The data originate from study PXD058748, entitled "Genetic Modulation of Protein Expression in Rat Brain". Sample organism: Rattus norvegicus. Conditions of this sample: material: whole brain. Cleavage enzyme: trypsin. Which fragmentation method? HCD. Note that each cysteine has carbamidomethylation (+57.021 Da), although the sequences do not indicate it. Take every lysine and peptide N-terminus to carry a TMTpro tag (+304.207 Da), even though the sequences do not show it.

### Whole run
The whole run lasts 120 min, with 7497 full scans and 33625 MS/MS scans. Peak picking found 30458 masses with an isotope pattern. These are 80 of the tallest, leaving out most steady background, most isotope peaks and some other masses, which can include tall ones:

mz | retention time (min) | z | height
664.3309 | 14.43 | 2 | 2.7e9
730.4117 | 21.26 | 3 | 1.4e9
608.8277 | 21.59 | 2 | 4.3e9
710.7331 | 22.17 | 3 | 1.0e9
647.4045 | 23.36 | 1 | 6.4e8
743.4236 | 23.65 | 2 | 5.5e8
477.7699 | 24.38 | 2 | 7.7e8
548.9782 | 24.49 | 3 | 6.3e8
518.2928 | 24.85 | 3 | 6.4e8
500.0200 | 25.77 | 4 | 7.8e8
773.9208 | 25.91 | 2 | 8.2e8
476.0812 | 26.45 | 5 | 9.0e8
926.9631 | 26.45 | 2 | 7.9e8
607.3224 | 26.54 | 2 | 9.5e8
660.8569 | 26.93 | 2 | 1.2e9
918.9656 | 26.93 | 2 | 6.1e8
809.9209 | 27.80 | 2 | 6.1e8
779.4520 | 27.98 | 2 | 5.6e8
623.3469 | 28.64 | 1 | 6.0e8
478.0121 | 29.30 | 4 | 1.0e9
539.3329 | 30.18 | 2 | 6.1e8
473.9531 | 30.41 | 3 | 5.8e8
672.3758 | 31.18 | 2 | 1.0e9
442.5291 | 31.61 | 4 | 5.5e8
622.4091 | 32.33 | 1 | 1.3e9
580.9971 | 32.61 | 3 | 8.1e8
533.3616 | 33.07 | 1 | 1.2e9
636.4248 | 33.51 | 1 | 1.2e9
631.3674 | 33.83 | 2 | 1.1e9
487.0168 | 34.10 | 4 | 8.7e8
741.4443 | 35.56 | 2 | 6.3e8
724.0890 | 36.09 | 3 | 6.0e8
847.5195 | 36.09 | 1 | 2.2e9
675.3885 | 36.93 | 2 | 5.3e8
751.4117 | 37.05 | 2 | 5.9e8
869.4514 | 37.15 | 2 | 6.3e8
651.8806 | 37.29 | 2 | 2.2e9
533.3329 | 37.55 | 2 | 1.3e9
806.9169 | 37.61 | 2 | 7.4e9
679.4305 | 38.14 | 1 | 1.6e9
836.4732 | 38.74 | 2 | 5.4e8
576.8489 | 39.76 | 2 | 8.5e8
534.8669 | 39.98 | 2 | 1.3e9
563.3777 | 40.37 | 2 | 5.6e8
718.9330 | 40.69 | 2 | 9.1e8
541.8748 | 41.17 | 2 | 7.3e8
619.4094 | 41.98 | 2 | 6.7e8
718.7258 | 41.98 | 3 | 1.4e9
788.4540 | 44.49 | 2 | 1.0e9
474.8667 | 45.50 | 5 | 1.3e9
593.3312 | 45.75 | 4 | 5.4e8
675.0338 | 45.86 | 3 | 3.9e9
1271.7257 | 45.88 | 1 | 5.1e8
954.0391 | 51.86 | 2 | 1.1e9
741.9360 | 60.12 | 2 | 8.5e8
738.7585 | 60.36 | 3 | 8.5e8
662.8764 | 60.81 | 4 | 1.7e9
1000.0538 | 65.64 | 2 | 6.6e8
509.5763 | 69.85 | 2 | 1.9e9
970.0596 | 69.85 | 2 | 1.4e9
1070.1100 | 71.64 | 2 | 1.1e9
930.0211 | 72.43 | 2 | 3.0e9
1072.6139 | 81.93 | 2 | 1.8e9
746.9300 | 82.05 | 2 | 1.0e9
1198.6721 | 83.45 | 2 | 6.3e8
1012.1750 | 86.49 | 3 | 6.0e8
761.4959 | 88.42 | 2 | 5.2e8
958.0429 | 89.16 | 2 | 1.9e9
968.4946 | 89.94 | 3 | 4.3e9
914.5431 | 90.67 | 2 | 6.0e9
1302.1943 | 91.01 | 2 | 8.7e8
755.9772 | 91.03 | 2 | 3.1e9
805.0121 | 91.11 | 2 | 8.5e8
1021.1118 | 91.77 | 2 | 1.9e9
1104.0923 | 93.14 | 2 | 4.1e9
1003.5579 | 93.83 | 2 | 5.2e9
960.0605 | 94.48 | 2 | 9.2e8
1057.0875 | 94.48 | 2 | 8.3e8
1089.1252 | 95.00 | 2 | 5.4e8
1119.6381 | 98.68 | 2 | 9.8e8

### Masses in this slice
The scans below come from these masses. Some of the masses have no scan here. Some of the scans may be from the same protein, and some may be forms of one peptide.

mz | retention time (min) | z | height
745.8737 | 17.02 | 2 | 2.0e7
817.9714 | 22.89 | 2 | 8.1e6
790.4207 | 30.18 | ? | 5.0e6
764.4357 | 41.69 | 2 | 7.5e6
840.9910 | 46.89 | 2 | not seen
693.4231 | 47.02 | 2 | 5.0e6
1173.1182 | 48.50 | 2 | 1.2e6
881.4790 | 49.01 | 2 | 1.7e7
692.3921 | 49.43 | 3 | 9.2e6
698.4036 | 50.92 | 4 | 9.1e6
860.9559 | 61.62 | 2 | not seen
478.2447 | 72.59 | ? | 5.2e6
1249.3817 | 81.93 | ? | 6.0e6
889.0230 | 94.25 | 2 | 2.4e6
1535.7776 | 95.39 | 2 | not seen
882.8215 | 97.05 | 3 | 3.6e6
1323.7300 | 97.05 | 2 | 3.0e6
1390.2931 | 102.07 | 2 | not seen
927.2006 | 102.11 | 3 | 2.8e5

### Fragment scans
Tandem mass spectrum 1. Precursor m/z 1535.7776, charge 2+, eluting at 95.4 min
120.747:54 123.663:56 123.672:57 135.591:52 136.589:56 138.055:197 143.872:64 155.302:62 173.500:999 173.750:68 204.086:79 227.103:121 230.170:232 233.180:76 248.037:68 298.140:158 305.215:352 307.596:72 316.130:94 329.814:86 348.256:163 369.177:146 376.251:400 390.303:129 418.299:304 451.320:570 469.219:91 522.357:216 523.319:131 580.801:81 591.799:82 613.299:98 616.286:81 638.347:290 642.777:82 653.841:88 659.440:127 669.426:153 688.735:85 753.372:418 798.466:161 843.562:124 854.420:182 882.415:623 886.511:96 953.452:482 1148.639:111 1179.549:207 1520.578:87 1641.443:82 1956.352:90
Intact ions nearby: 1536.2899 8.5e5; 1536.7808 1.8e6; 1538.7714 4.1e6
Matched peaks: 451.320 is y(1) | 522.357 is y(2) | 669.426 is y(3) | 798.466 is y(4) | 376.251 is b(1) | 523.319 is b(2) | 638.347 is b(3) | 753.372 is b(4) | 882.415 is b(5) | 953.452 is b(6) | 1179.549 is b(8) | 348.256 is a(1) | 854.420 is a(5) | 227.103 is PE internal | 298.140 is EAP internal | 316.130 is WE internal | 369.177 is PEAA internal | 613.299 is PSLWE internal | 305.215 is intact tag
ID: AFDDEAPEPEAAPSLWEIEFAK
Confidence: 0.99
Runners-up: nothing close

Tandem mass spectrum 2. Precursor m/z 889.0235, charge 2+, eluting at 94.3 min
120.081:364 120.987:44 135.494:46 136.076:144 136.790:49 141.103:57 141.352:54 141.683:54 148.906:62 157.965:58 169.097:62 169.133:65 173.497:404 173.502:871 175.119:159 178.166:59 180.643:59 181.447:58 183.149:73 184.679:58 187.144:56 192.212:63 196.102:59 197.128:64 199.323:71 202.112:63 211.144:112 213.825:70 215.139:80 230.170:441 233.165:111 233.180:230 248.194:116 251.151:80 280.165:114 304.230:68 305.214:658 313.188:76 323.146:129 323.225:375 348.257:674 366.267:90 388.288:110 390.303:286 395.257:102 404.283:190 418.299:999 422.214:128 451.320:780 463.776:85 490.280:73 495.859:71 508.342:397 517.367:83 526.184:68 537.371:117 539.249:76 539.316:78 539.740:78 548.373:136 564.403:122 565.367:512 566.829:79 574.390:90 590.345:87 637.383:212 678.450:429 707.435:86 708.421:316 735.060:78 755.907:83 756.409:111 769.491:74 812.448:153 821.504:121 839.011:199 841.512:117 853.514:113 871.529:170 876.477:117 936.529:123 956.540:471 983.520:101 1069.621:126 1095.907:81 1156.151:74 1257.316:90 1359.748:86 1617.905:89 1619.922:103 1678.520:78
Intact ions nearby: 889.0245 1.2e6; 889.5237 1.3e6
Matched peaks: 451.320 is y(1) | 508.342 is y(2) | 637.383 is y(3) | 708.421 is y(4) | 821.504 is y(5) | 936.529 is y(6) | 1359.748 is y(9) | 418.299 is b(1) | 565.367 is b(2) | 678.450 is b(3) | 841.512 is b(4) | 956.540 is b(5) | 1069.621 is b(6) | 390.303 is a(1) | 537.371 is a(2) | 539.249 is FLYD internal | 120.081 is F immonium | 136.076 is Y immonium | 305.214 is intact tag
ID: LFLYDIAEGK
Confidence: 0.99
Runners-up: nothing close

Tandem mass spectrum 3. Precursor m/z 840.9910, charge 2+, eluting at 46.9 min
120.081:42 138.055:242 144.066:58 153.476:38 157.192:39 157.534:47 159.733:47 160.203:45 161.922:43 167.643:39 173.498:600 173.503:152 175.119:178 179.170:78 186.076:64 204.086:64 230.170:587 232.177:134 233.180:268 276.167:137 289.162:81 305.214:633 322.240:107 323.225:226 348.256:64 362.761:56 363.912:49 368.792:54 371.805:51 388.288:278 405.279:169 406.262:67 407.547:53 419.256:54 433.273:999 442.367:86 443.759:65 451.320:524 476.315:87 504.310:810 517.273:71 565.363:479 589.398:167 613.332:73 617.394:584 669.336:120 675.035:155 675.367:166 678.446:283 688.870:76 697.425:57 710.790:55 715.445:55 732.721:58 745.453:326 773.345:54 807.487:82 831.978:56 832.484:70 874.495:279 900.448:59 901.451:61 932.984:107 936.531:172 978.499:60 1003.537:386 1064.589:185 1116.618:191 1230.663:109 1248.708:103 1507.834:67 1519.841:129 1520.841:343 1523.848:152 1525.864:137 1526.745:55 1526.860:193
Matched peaks: 451.320 is y(1) | 565.363 is y(2) | 678.446 is y(3) | 807.487 is y(4) | 936.531 is y(5) | 1064.589 is y(6) | 1248.708 is y(8) | 433.273 is b(1) | 504.310 is b(2) | 617.394 is b(3) | 745.453 is b(4) | 874.495 is b(5) | 1003.537 is b(6) | 1116.618 is b(7) | 1230.663 is b(8) | 405.279 is a(1) | 476.315 is a(2) | 589.398 is a(3) | 832.484 is parent-NH3^2 | 305.214 is intact tag
ID: QAIQEELNK
Confidence: 0.99
Runners-up: nothing close

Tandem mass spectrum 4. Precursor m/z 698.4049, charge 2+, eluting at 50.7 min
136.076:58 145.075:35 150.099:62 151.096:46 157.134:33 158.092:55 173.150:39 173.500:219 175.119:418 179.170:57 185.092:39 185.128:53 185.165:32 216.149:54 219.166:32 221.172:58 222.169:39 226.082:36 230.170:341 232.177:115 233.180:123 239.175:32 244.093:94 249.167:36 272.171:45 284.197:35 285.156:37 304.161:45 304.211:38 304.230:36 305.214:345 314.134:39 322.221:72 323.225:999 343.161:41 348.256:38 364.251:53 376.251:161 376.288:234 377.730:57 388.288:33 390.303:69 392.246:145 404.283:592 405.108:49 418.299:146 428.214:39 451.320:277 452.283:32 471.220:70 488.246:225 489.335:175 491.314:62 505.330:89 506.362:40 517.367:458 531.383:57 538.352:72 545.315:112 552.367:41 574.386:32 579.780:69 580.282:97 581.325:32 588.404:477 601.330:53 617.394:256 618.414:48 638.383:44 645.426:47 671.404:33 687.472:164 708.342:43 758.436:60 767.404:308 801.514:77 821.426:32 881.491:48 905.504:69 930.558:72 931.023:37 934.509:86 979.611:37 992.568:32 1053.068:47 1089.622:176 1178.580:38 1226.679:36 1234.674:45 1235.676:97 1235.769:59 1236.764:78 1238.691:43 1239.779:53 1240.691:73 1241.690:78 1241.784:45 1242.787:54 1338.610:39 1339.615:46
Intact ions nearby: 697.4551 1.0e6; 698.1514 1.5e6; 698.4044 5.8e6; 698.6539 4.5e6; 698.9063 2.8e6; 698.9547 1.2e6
Matched peaks: 451.320 is y(1) | 671.404 is y(3) | 758.436 is y(4) | 905.504 is y(5) | 392.246 is b(1) | 491.314 is b(2) | 638.383 is b(3) | 364.251 is a(1) | 136.076 is Y immonium | 305.214 is intact tag
ID: SVFSGYK
Confidence: 0.55
Runners-up: nothing close

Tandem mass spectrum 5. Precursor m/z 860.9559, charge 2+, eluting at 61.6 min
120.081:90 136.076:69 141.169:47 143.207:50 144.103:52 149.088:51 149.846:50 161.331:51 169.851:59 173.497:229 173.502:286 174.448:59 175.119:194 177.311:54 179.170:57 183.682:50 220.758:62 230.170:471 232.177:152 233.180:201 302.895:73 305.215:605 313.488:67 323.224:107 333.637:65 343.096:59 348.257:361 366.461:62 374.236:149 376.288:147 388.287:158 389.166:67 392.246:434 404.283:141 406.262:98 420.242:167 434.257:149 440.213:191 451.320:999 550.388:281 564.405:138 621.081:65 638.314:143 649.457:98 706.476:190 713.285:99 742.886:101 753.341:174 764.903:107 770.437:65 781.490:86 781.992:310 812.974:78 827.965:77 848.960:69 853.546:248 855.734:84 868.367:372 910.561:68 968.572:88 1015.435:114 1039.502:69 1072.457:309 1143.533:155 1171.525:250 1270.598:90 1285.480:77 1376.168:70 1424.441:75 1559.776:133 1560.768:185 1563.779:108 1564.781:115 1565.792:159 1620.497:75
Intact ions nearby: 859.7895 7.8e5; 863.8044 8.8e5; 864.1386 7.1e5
Matched peaks: 451.320 is y(1) | 550.388 is y(2) | 649.457 is y(3) | 706.476 is y(4) | 853.546 is y(5) | 968.572 is y(6) | 392.246 is b(1) | 638.314 is b(3) | 753.341 is b(4) | 868.367 is b(5) | 1015.435 is b(6) | 1072.457 is b(7) | 1171.525 is b(8) | 1270.598 is b(9) | 1143.533 is a(8) | 120.081 is F immonium | 305.215 is intact tag
ID: SMDDDFGVVK
Confidence: 0.99
Runners-up: nothing close

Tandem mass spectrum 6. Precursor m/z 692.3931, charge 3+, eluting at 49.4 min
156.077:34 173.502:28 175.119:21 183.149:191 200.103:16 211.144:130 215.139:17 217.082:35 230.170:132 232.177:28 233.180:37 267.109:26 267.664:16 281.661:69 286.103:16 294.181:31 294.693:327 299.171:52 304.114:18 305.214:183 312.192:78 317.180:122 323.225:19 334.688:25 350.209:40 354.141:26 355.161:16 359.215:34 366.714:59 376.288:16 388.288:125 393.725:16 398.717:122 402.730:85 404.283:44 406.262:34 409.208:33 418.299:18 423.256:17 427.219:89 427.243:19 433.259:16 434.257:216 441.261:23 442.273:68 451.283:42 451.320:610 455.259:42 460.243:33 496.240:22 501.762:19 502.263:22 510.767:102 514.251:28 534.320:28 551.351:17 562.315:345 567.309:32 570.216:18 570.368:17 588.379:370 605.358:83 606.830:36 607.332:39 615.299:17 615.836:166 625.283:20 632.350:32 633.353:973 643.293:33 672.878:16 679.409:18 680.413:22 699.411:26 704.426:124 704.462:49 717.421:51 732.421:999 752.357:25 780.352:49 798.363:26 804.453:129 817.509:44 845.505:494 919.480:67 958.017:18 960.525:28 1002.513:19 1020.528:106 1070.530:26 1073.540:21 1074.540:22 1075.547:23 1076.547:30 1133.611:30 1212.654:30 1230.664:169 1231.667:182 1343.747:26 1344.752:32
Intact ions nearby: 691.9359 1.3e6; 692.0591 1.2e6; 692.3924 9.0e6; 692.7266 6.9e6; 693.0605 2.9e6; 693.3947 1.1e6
Matched peaks: 451.320 is y(1) | 588.379 is y(2) | 294.693 is y(2)^2 | 717.421 is y(3) | 359.215 is y(3)^2 | 804.453 is y(4) | 402.730 is y(4)^2 | 919.480 is y(5) | 460.243 is y(5)^2 | 1020.528 is y(6) | 510.767 is y(6)^2 | 1133.611 is y(7) | 567.309 is y(7)^2 | 1230.664 is y(8) | 615.836 is y(8)^2 | 1343.747 is y(9) | 434.257 is b(1) | 562.315 is b(2) | 633.353 is b(3) | 732.421 is b(4) | 845.505 is b(5) | 570.368 is y(2)-H2O | 699.411 is y(3)-H2O | 350.209 is y(3)-H2O^2 | 393.725 is y(4)-H2O^2 | 1002.513 is y(6)-H2O | 501.762 is y(6)-H2O^2 | 1212.654 is y(8)-H2O | 606.830 is y(8)-H2O^2 | 406.262 is a(1) | 534.320 is a(2) | 605.358 is a(3) | 704.426 is a(4) | 817.509 is a(5) | 183.149 is IP-CO internal | 200.103 is QA internal | 211.144 is IP internal | 215.139 is LT internal | 217.082 is TD internal | 267.109 is EH internal | 286.103 is TDS-H2O internal | 294.181 is PLT-H2O internal | 299.171 is QAV internal | 304.114 is TDS internal | 312.192 is PLT internal | 354.141 is SEH internal | 427.219 is PLTD internal | 514.251 is PLTDS internal | 643.293 is PLTDSE internal | 305.214 is intact tag | 502.263 is y(6)-H2O^2 iso1 | 607.332 is y(8)-H2O^2 iso1 | 1231.667 is y(8) iso1 | 1344.752 is y(9) iso1
ID: EQAVIPLTDSEHK
Confidence: 0.99
Runners-up: nothing close

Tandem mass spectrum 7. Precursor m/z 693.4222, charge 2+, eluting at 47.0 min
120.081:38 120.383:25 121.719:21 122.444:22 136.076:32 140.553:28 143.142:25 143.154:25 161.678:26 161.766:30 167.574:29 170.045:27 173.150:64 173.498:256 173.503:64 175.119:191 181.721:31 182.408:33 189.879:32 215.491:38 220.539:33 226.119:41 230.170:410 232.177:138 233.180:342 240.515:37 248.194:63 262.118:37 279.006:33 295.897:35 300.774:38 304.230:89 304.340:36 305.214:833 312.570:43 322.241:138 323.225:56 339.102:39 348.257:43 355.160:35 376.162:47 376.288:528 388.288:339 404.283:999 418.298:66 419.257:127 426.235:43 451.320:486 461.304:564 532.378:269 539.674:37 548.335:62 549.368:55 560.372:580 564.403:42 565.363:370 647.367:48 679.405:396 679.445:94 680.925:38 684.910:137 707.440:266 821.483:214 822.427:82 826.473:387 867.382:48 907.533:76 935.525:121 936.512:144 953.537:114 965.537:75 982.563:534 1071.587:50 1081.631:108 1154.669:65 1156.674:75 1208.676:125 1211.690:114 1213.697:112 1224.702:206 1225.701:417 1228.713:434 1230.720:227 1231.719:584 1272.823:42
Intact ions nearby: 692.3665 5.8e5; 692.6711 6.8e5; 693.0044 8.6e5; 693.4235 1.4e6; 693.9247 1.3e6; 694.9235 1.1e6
Matched peaks: 451.320 is y(1) | 565.363 is y(2) | 679.405 is y(3) | 826.473 is y(4) | 982.563 is y(6) | 404.283 is b(1) | 461.304 is b(2) | 560.372 is b(3) | 707.440 is b(4) | 821.483 is b(5) | 935.525 is b(6) | 548.335 is y(2)-NH3 | 965.537 is y(6)-NH3 | 376.288 is a(1) | 532.378 is a(3) | 679.445 is a(4) | 907.533 is a(6) | 684.910 is parent-NH3^2 | 262.118 is FN internal | 376.162 is FNN internal | 120.081 is F immonium | 305.214 is intact tag
ID: VGVFNNK
Confidence: 0.95
Runners-up: nothing close

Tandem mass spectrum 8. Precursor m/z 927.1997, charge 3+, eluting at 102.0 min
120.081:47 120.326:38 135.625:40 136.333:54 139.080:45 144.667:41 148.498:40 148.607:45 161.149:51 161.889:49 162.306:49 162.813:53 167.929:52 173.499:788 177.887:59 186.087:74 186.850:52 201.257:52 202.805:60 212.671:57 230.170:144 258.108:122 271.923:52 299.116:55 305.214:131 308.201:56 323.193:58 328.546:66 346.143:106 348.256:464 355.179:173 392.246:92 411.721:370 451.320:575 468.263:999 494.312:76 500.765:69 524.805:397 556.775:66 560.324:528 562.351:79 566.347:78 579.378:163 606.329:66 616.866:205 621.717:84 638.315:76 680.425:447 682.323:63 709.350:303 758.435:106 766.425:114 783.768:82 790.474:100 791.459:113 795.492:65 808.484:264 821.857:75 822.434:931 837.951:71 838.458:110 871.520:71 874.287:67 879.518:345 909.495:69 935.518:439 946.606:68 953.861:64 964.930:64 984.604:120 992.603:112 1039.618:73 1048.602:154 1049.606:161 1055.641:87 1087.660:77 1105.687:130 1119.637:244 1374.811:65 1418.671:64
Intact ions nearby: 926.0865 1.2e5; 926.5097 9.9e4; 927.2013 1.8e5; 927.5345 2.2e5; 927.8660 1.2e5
Matched peaks: 451.320 is y(1) | 579.378 is y(2) | 680.425 is y(3) | 808.484 is y(4) | 879.518 is y(5) | 992.603 is y(6) | 1105.687 is y(7) | 638.315 is b(3) | 709.350 is b(4) | 822.434 is b(5) | 935.518 is b(6) | 1048.602 is b(7) | 1119.637 is b(8) | 562.351 is y(2)-NH3 | 790.474 is y(4)-H2O | 791.459 is y(4)-NH3 | 758.435 is b(5)-CH4SO | 871.520 is b(6)-CH4SO | 984.604 is b(7)-CH4SO | 1055.641 is b(8)-CH4SO | 186.087 is AGG internal | 258.108 is ADA internal | 305.214 is intact tag | 1049.606 is b(7) iso1
ID: M[Oxidation]ADAIILAIAGGQELLAQTQK
Confidence: 0.99
Runners-up: nothing close

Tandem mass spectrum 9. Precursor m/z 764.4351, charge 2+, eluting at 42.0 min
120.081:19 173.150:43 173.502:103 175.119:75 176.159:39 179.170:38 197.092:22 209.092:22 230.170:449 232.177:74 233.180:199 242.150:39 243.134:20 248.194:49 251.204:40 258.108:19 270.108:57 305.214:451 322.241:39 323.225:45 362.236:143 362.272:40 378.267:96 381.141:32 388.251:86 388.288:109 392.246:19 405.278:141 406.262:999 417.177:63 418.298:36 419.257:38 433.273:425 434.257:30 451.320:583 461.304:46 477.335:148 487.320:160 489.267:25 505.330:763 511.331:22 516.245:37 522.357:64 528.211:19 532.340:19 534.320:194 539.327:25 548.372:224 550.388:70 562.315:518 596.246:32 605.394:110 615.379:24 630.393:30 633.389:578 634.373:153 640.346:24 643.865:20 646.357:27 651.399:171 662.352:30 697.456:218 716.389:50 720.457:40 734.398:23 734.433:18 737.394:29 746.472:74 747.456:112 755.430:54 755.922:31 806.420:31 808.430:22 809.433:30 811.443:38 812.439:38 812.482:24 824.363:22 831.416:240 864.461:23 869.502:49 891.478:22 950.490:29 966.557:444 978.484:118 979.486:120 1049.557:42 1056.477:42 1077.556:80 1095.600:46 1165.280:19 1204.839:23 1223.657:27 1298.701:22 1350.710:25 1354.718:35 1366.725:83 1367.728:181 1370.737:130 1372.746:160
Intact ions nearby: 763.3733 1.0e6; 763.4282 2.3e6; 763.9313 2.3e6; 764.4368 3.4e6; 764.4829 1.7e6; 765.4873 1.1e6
Matched peaks: 451.320 is y(1) | 550.388 is y(2) | 697.456 is y(3) | 812.482 is y(4) | 869.502 is y(5) | 966.557 is y(6) | 1095.600 is y(7) | 433.273 is b(1) | 562.315 is b(2) | 716.389 is b(4) | 831.416 is b(5) | 978.484 is b(6) | 1077.556 is b(7) | 405.278 is a(1) | 534.320 is a(2) | 950.490 is a(6) | 1049.557 is a(7) | 755.430 is parent-H2O^2 | 755.922 is parent-NH3^2 | 270.108 is PGD internal | 417.177 is PGDF internal | 516.245 is PGDFV internal | 120.081 is F immonium | 305.214 is intact tag | 979.486 is b(6) iso1
ID: QEPGDFVK
Confidence: 0.99
Runners-up: nothing close

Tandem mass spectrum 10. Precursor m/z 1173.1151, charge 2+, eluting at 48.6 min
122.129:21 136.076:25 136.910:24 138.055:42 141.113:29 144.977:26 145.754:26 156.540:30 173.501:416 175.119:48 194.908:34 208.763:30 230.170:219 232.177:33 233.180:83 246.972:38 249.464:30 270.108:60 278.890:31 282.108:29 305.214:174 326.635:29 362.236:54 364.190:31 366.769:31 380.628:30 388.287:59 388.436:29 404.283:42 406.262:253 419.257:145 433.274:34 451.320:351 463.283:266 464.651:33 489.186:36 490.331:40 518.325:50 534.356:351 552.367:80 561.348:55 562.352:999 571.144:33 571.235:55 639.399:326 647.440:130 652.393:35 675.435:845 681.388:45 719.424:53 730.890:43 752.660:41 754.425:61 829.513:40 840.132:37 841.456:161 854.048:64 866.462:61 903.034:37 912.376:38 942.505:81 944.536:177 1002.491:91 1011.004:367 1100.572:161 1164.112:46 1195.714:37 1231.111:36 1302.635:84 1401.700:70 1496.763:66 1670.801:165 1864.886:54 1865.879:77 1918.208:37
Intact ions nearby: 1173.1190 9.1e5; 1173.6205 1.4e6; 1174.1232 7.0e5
Matched peaks: 451.320 is y(1) | 552.367 is y(2) | 639.399 is y(3) | 754.425 is y(4) | 841.456 is y(5) | 942.505 is y(6) | 1100.572 is y(8) | 1302.635 is y(10) | 1401.700 is y(11) | 1670.801 is y(14) | 406.262 is b(1) | 463.283 is b(2) | 562.352 is b(3) | 675.435 is b(4) | 829.513 is b(6) | 944.536 is b(7) | 534.356 is a(3) | 647.440 is a(4) | 1164.112 is parent-H2O^2 | 270.108 is PGD internal | 571.235 is PGDVSD internal | 305.214 is intact tag
ID: TGVLPGDVSDSATSDSTK
Confidence: 0.99
Runners-up: nothing close

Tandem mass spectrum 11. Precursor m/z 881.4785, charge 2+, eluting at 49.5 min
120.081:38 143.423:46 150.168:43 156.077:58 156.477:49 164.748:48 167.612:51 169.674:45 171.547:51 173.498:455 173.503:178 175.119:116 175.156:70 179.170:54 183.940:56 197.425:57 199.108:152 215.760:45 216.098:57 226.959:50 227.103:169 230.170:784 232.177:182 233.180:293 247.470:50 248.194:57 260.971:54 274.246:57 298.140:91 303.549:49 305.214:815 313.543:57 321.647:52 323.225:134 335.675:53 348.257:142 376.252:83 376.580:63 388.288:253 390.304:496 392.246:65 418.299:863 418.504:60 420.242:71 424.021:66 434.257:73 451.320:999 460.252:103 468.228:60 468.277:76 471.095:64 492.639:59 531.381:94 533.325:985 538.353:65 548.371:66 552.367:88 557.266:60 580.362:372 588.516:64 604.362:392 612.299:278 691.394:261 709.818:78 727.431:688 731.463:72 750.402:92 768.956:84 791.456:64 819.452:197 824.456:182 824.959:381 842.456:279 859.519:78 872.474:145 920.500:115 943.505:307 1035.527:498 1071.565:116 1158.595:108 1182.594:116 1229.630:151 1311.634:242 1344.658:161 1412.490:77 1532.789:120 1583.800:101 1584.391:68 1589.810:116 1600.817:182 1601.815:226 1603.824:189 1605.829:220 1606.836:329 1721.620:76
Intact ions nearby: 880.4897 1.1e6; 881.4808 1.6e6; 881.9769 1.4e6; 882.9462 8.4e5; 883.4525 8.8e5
Matched peaks: 451.320 is y(1) | 580.362 is y(2) | 727.431 is y(3) | 842.456 is y(4) | 943.505 is y(5) | 1071.565 is y(6) | 1158.595 is y(7) | 1229.630 is y(8) | 1344.658 is y(9) | 418.299 is b(1) | 533.325 is b(2) | 604.362 is b(3) | 691.394 is b(4) | 819.452 is b(5) | 920.500 is b(6) | 1035.527 is b(7) | 1182.594 is b(8) | 1311.634 is b(9) | 390.304 is a(1) | 791.456 is a(5) | 872.474 is parent-H2O^2 | 216.098 is SQ internal | 120.081 is F immonium | 305.214 is intact tag
ID: IDASQTDFEK
Confidence: 0.99
Runners-up: nothing close

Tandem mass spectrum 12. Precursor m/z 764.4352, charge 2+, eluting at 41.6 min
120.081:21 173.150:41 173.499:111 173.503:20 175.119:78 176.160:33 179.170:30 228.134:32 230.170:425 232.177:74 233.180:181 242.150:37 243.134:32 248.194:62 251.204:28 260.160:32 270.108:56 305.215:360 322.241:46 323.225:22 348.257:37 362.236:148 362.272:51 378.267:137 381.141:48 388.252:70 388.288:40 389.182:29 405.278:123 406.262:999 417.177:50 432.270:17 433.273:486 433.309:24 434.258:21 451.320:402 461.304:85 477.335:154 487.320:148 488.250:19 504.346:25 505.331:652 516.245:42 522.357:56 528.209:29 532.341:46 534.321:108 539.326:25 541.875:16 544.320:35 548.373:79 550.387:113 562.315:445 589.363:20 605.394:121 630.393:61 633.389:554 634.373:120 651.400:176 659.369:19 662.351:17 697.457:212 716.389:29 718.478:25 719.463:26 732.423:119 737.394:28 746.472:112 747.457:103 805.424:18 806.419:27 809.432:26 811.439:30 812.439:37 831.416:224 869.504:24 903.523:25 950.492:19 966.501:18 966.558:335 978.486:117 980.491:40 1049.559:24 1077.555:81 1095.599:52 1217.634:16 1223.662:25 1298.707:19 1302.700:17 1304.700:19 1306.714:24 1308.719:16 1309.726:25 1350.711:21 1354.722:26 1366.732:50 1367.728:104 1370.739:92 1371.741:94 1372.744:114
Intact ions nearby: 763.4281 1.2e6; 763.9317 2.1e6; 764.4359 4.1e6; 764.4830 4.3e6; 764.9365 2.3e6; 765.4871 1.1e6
Same precursor as scan 9 and at about the same time. The peaks in common include scan 9's b(6), b(7), y(1), y(2), y(3), y(5), y(6) and y(7).
Matched peaks: 451.320 is y(1) | 550.387 is y(2) | 697.457 is y(3) | 869.504 is y(5) | 966.558 is y(6) | 1095.599 is y(7) | 433.273 is b(1) | 562.315 is b(2) | 659.369 is b(3) | 716.389 is b(4) | 831.416 is b(5) | 978.486 is b(6) | 1077.555 is b(7) | 433.309 is y(1)-H2O | 405.278 is a(1) | 534.321 is a(2) | 950.492 is a(6) | 1049.559 is a(7) | 270.108 is PGD internal | 417.177 is PGDF internal | 516.245 is PGDFV internal | 120.081 is F immonium | 305.215 is intact tag
ID: QEPGDFVK
Confidence: 0.99
Runners-up: nothing close

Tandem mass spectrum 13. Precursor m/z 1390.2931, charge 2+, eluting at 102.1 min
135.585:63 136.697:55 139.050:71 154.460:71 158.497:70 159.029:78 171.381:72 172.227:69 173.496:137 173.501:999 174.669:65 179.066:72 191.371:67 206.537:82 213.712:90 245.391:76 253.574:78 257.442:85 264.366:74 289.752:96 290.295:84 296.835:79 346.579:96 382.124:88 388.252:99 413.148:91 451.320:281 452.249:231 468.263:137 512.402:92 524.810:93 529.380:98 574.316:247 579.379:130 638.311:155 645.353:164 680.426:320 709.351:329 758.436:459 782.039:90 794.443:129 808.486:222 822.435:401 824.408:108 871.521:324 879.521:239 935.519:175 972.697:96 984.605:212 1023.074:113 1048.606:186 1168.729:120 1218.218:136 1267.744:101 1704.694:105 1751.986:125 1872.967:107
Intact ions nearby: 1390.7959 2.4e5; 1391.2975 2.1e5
The same neutral mass as scan 8, at another charge and at about the same time. The peaks in common include scan 8's b(5), b(6), b(7), y(1), y(2), y(3), y(4) and y(5).
Matched peaks: 451.320 is y(1) | 579.379 is y(2) | 680.426 is y(3) | 808.486 is y(4) | 879.521 is y(5) | 452.249 is b(1) | 638.311 is b(3) | 709.351 is b(4) | 822.435 is b(5) | 935.519 is b(6) | 1048.606 is b(7) | 574.316 is b(3)-CH4SO | 645.353 is b(4)-CH4SO | 758.436 is b(5)-CH4SO | 871.521 is b(6)-CH4SO | 984.605 is b(7)-CH4SO | 1168.729 is b(9)-CH4SO | 794.443 is a(5)
ID: M[Oxidation]ADAIILAIAGGQELLAQTQK
Confidence: 0.99
Runners-up: nothing close

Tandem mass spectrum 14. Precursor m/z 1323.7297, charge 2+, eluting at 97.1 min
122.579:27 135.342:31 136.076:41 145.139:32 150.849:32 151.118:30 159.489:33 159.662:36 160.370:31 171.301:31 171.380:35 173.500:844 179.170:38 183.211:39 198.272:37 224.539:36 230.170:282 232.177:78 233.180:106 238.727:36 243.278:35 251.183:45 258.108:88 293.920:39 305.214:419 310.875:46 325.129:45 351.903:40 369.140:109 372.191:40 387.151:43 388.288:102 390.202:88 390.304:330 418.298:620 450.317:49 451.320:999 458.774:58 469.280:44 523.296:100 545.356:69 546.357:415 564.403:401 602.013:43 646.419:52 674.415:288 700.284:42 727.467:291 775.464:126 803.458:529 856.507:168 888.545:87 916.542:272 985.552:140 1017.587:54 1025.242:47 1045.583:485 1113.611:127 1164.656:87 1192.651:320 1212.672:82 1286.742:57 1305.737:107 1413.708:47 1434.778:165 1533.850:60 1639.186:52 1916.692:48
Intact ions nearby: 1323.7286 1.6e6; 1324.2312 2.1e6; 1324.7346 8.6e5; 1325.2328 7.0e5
Matched peaks: 451.320 is y(1) | 564.403 is y(2) | 727.467 is y(3) | 856.507 is y(4) | 985.552 is y(5) | 1113.611 is y(6) | 1212.672 is y(7) | 418.298 is b(1) | 546.357 is b(2) | 674.415 is b(3) | 803.458 is b(4) | 916.542 is b(5) | 1045.583 is b(6) | 1192.651 is b(7) | 1305.737 is b(8) | 1434.778 is b(9) | 1533.850 is b(10) | 390.304 is a(1) | 646.419 is a(3) | 775.464 is a(4) | 888.545 is a(5) | 1017.587 is a(6) | 1164.656 is a(7) | 258.108 is QE internal | 369.140 is QEE-H2O internal | 372.191 is LEF-H2O internal | 387.151 is QEE internal | 390.202 is LEF internal | 136.076 is Y immonium | 305.214 is intact tag
ID: LQQELEFLEVQEEYIK
Confidence: 0.99
Runners-up: nothing close

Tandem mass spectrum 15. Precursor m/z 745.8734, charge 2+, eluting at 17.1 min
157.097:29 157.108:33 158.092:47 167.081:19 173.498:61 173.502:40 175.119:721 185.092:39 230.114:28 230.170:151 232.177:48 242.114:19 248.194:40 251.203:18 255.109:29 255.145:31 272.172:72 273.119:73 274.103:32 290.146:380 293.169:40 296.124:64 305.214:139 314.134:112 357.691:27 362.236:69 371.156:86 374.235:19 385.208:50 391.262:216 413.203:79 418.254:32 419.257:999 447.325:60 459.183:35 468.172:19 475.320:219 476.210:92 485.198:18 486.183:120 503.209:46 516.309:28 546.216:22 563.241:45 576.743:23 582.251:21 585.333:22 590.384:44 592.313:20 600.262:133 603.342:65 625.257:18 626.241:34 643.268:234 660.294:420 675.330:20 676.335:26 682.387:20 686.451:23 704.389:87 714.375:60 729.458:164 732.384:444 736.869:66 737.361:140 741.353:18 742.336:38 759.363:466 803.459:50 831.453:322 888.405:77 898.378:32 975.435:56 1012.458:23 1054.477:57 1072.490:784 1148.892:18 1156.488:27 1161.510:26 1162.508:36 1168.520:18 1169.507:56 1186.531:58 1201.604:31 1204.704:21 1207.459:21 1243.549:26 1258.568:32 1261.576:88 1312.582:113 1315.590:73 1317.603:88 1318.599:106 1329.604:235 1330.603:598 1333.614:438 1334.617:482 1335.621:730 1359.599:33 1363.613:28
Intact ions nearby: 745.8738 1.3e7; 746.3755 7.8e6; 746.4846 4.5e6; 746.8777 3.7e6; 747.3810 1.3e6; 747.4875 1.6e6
Matched peaks: 175.119 is y(1) | 290.146 is y(2) | 476.210 is y(4) | 563.241 is y(5) | 660.294 is y(6) | 759.363 is y(7) | 888.405 is y(8) | 975.435 is y(9) | 1072.490 is y(10) | 419.257 is b(1) | 516.309 is b(2) | 603.342 is b(3) | 732.384 is b(4) | 831.453 is b(5) | 1201.604 is b(9) | 157.108 is y(1)-H2O | 158.092 is y(1)-NH3 | 273.119 is y(2)-NH3 | 459.183 is y(4)-NH3 | 546.216 is y(5)-NH3 | 643.268 is y(6)-NH3 | 741.353 is y(7)-H2O | 742.336 is y(7)-NH3 | 1054.477 is y(10)-H2O | 585.333 is b(3)-H2O | 714.375 is b(4)-H2O | 391.262 is a(1) | 704.389 is a(4) | 803.459 is a(5) | 736.869 is parent-H2O^2 | 737.361 is parent-NH3^2 | 157.097 is PS-CO internal | 167.081 is PS-H2O internal | 185.092 is PS internal | 242.114 is PSG internal | 274.103 is SGE internal | 296.124 is PSE-H2O internal | 314.134 is PSE internal | 371.156 is PSGE internal | 413.203 is PSEV internal | 486.183 is PSGED internal | 305.214 is intact tag
ID: NPSEVPSGEDR
Confidence: 0.99
Runners-up: nothing close

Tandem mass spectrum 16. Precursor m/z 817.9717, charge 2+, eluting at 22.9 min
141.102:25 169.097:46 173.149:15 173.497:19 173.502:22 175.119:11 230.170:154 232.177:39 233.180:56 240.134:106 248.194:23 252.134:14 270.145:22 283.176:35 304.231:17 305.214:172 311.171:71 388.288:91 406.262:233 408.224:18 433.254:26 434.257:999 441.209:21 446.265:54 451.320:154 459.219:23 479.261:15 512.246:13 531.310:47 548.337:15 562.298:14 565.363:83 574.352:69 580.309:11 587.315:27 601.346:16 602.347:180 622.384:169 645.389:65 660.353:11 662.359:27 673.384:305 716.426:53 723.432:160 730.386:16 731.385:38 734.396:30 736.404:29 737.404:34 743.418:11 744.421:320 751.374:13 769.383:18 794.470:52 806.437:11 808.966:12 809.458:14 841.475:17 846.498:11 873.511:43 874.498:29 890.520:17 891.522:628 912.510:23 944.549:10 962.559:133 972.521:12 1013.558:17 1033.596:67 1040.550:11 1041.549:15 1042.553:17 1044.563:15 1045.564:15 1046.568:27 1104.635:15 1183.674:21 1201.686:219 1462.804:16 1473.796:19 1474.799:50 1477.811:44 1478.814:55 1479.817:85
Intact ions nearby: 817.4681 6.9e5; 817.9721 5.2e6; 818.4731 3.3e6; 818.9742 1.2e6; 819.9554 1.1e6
Matched peaks: 451.320 is y(1) | 565.363 is y(2) | 622.384 is y(3) | 723.432 is y(4) | 794.470 is y(5) | 891.522 is y(6) | 446.265 is y(6)^2 | 962.559 is y(7) | 1033.596 is y(8) | 1104.635 is y(9) | 1201.686 is y(10) | 601.346 is y(10)^2 | 434.257 is b(1) | 531.310 is b(2) | 602.347 is b(3) | 673.384 is b(4) | 744.421 is b(5) | 841.475 is b(6) | 912.510 is b(7) | 1013.558 is b(8) | 548.337 is y(2)-NH3 | 873.511 is y(6)-H2O | 874.498 is y(6)-NH3 | 944.549 is y(7)-H2O | 1183.674 is y(10)-H2O | 406.262 is a(1) | 574.352 is a(3) | 645.389 is a(4) | 716.426 is a(5) | 808.966 is parent-H2O^2 | 809.458 is parent-NH3^2 | 141.102 is PA-CO internal | 169.097 is PA internal | 240.134 is PAA internal | 252.134 is PAT-H2O internal | 270.145 is PAT internal | 311.171 is PAAA internal | 408.224 is PAAAP internal | 441.209 is PATGN internal | 479.261 is PAAAPA internal | 305.214 is intact tag
ID: EPAAAPATGNK
Confidence: 0.99
Runners-up: nothing close

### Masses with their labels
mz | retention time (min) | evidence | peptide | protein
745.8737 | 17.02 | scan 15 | NPSEVPSGEDR | Rtn3
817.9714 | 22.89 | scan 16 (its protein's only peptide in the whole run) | EPAAAPATGNK | Ogdhl (rests on one peptide)
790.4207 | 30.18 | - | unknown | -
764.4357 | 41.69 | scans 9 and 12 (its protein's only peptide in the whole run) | QEPGDFVK | Gabra3 (rests on one peptide)
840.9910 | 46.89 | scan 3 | QAIQEELNK | Cdc42bpa
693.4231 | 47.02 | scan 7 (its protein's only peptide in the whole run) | VGVFNNK | Cntn4 (rests on one peptide)
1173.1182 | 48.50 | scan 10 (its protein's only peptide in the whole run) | TGVLPGDVSDSATSDSTK | Arhgap21 (rests on one peptide)
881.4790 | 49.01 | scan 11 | IDASQTDFEK | Sec31a
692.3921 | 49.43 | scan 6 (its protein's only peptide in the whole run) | EQAVIPLTDSEHK | Otud7a (rests on one peptide)
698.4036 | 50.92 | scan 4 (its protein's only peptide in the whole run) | SVFSGYK (uncertain) | Mical3, if the peptide is right (rests on one peptide)
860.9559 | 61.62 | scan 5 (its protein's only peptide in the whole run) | SMDDDFGVVK | Dvl3 (rests on one peptide)
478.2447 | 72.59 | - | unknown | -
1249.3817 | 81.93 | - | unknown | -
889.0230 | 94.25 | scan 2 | LFLYDIAEGK | Cdc42bpa
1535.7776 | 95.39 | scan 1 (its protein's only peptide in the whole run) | AFDDEAPEPEAAPSLWEIEFAK | Mrps31 (rests on one peptide)
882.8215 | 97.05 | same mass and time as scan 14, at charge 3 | LQQELEFLEVQEEYIK | Psmc4
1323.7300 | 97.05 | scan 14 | LQQELEFLEVQEEYIK | Psmc4
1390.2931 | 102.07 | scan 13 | M[Oxidation]ADAIILAIAGGQELLAQTQK | Sec31a
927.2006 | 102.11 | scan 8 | M[Oxidation]ADAIILAIAGGQELLAQTQK | Sec31a

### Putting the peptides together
- Scans 2 and 3: 2 peptides of Serine/threonine-protein kinase MRCK alpha (Cdc42bpa, O54874). These scans cover residues 894-902 and 1113-1122 of its 1732 residues.
- Scans 8, 11 and 13: 2 peptides of Protein transport protein Sec31A (Sec31a, Q9Z2Q1). These scans cover residues 461-470 and 595-615 of its 1249 residues.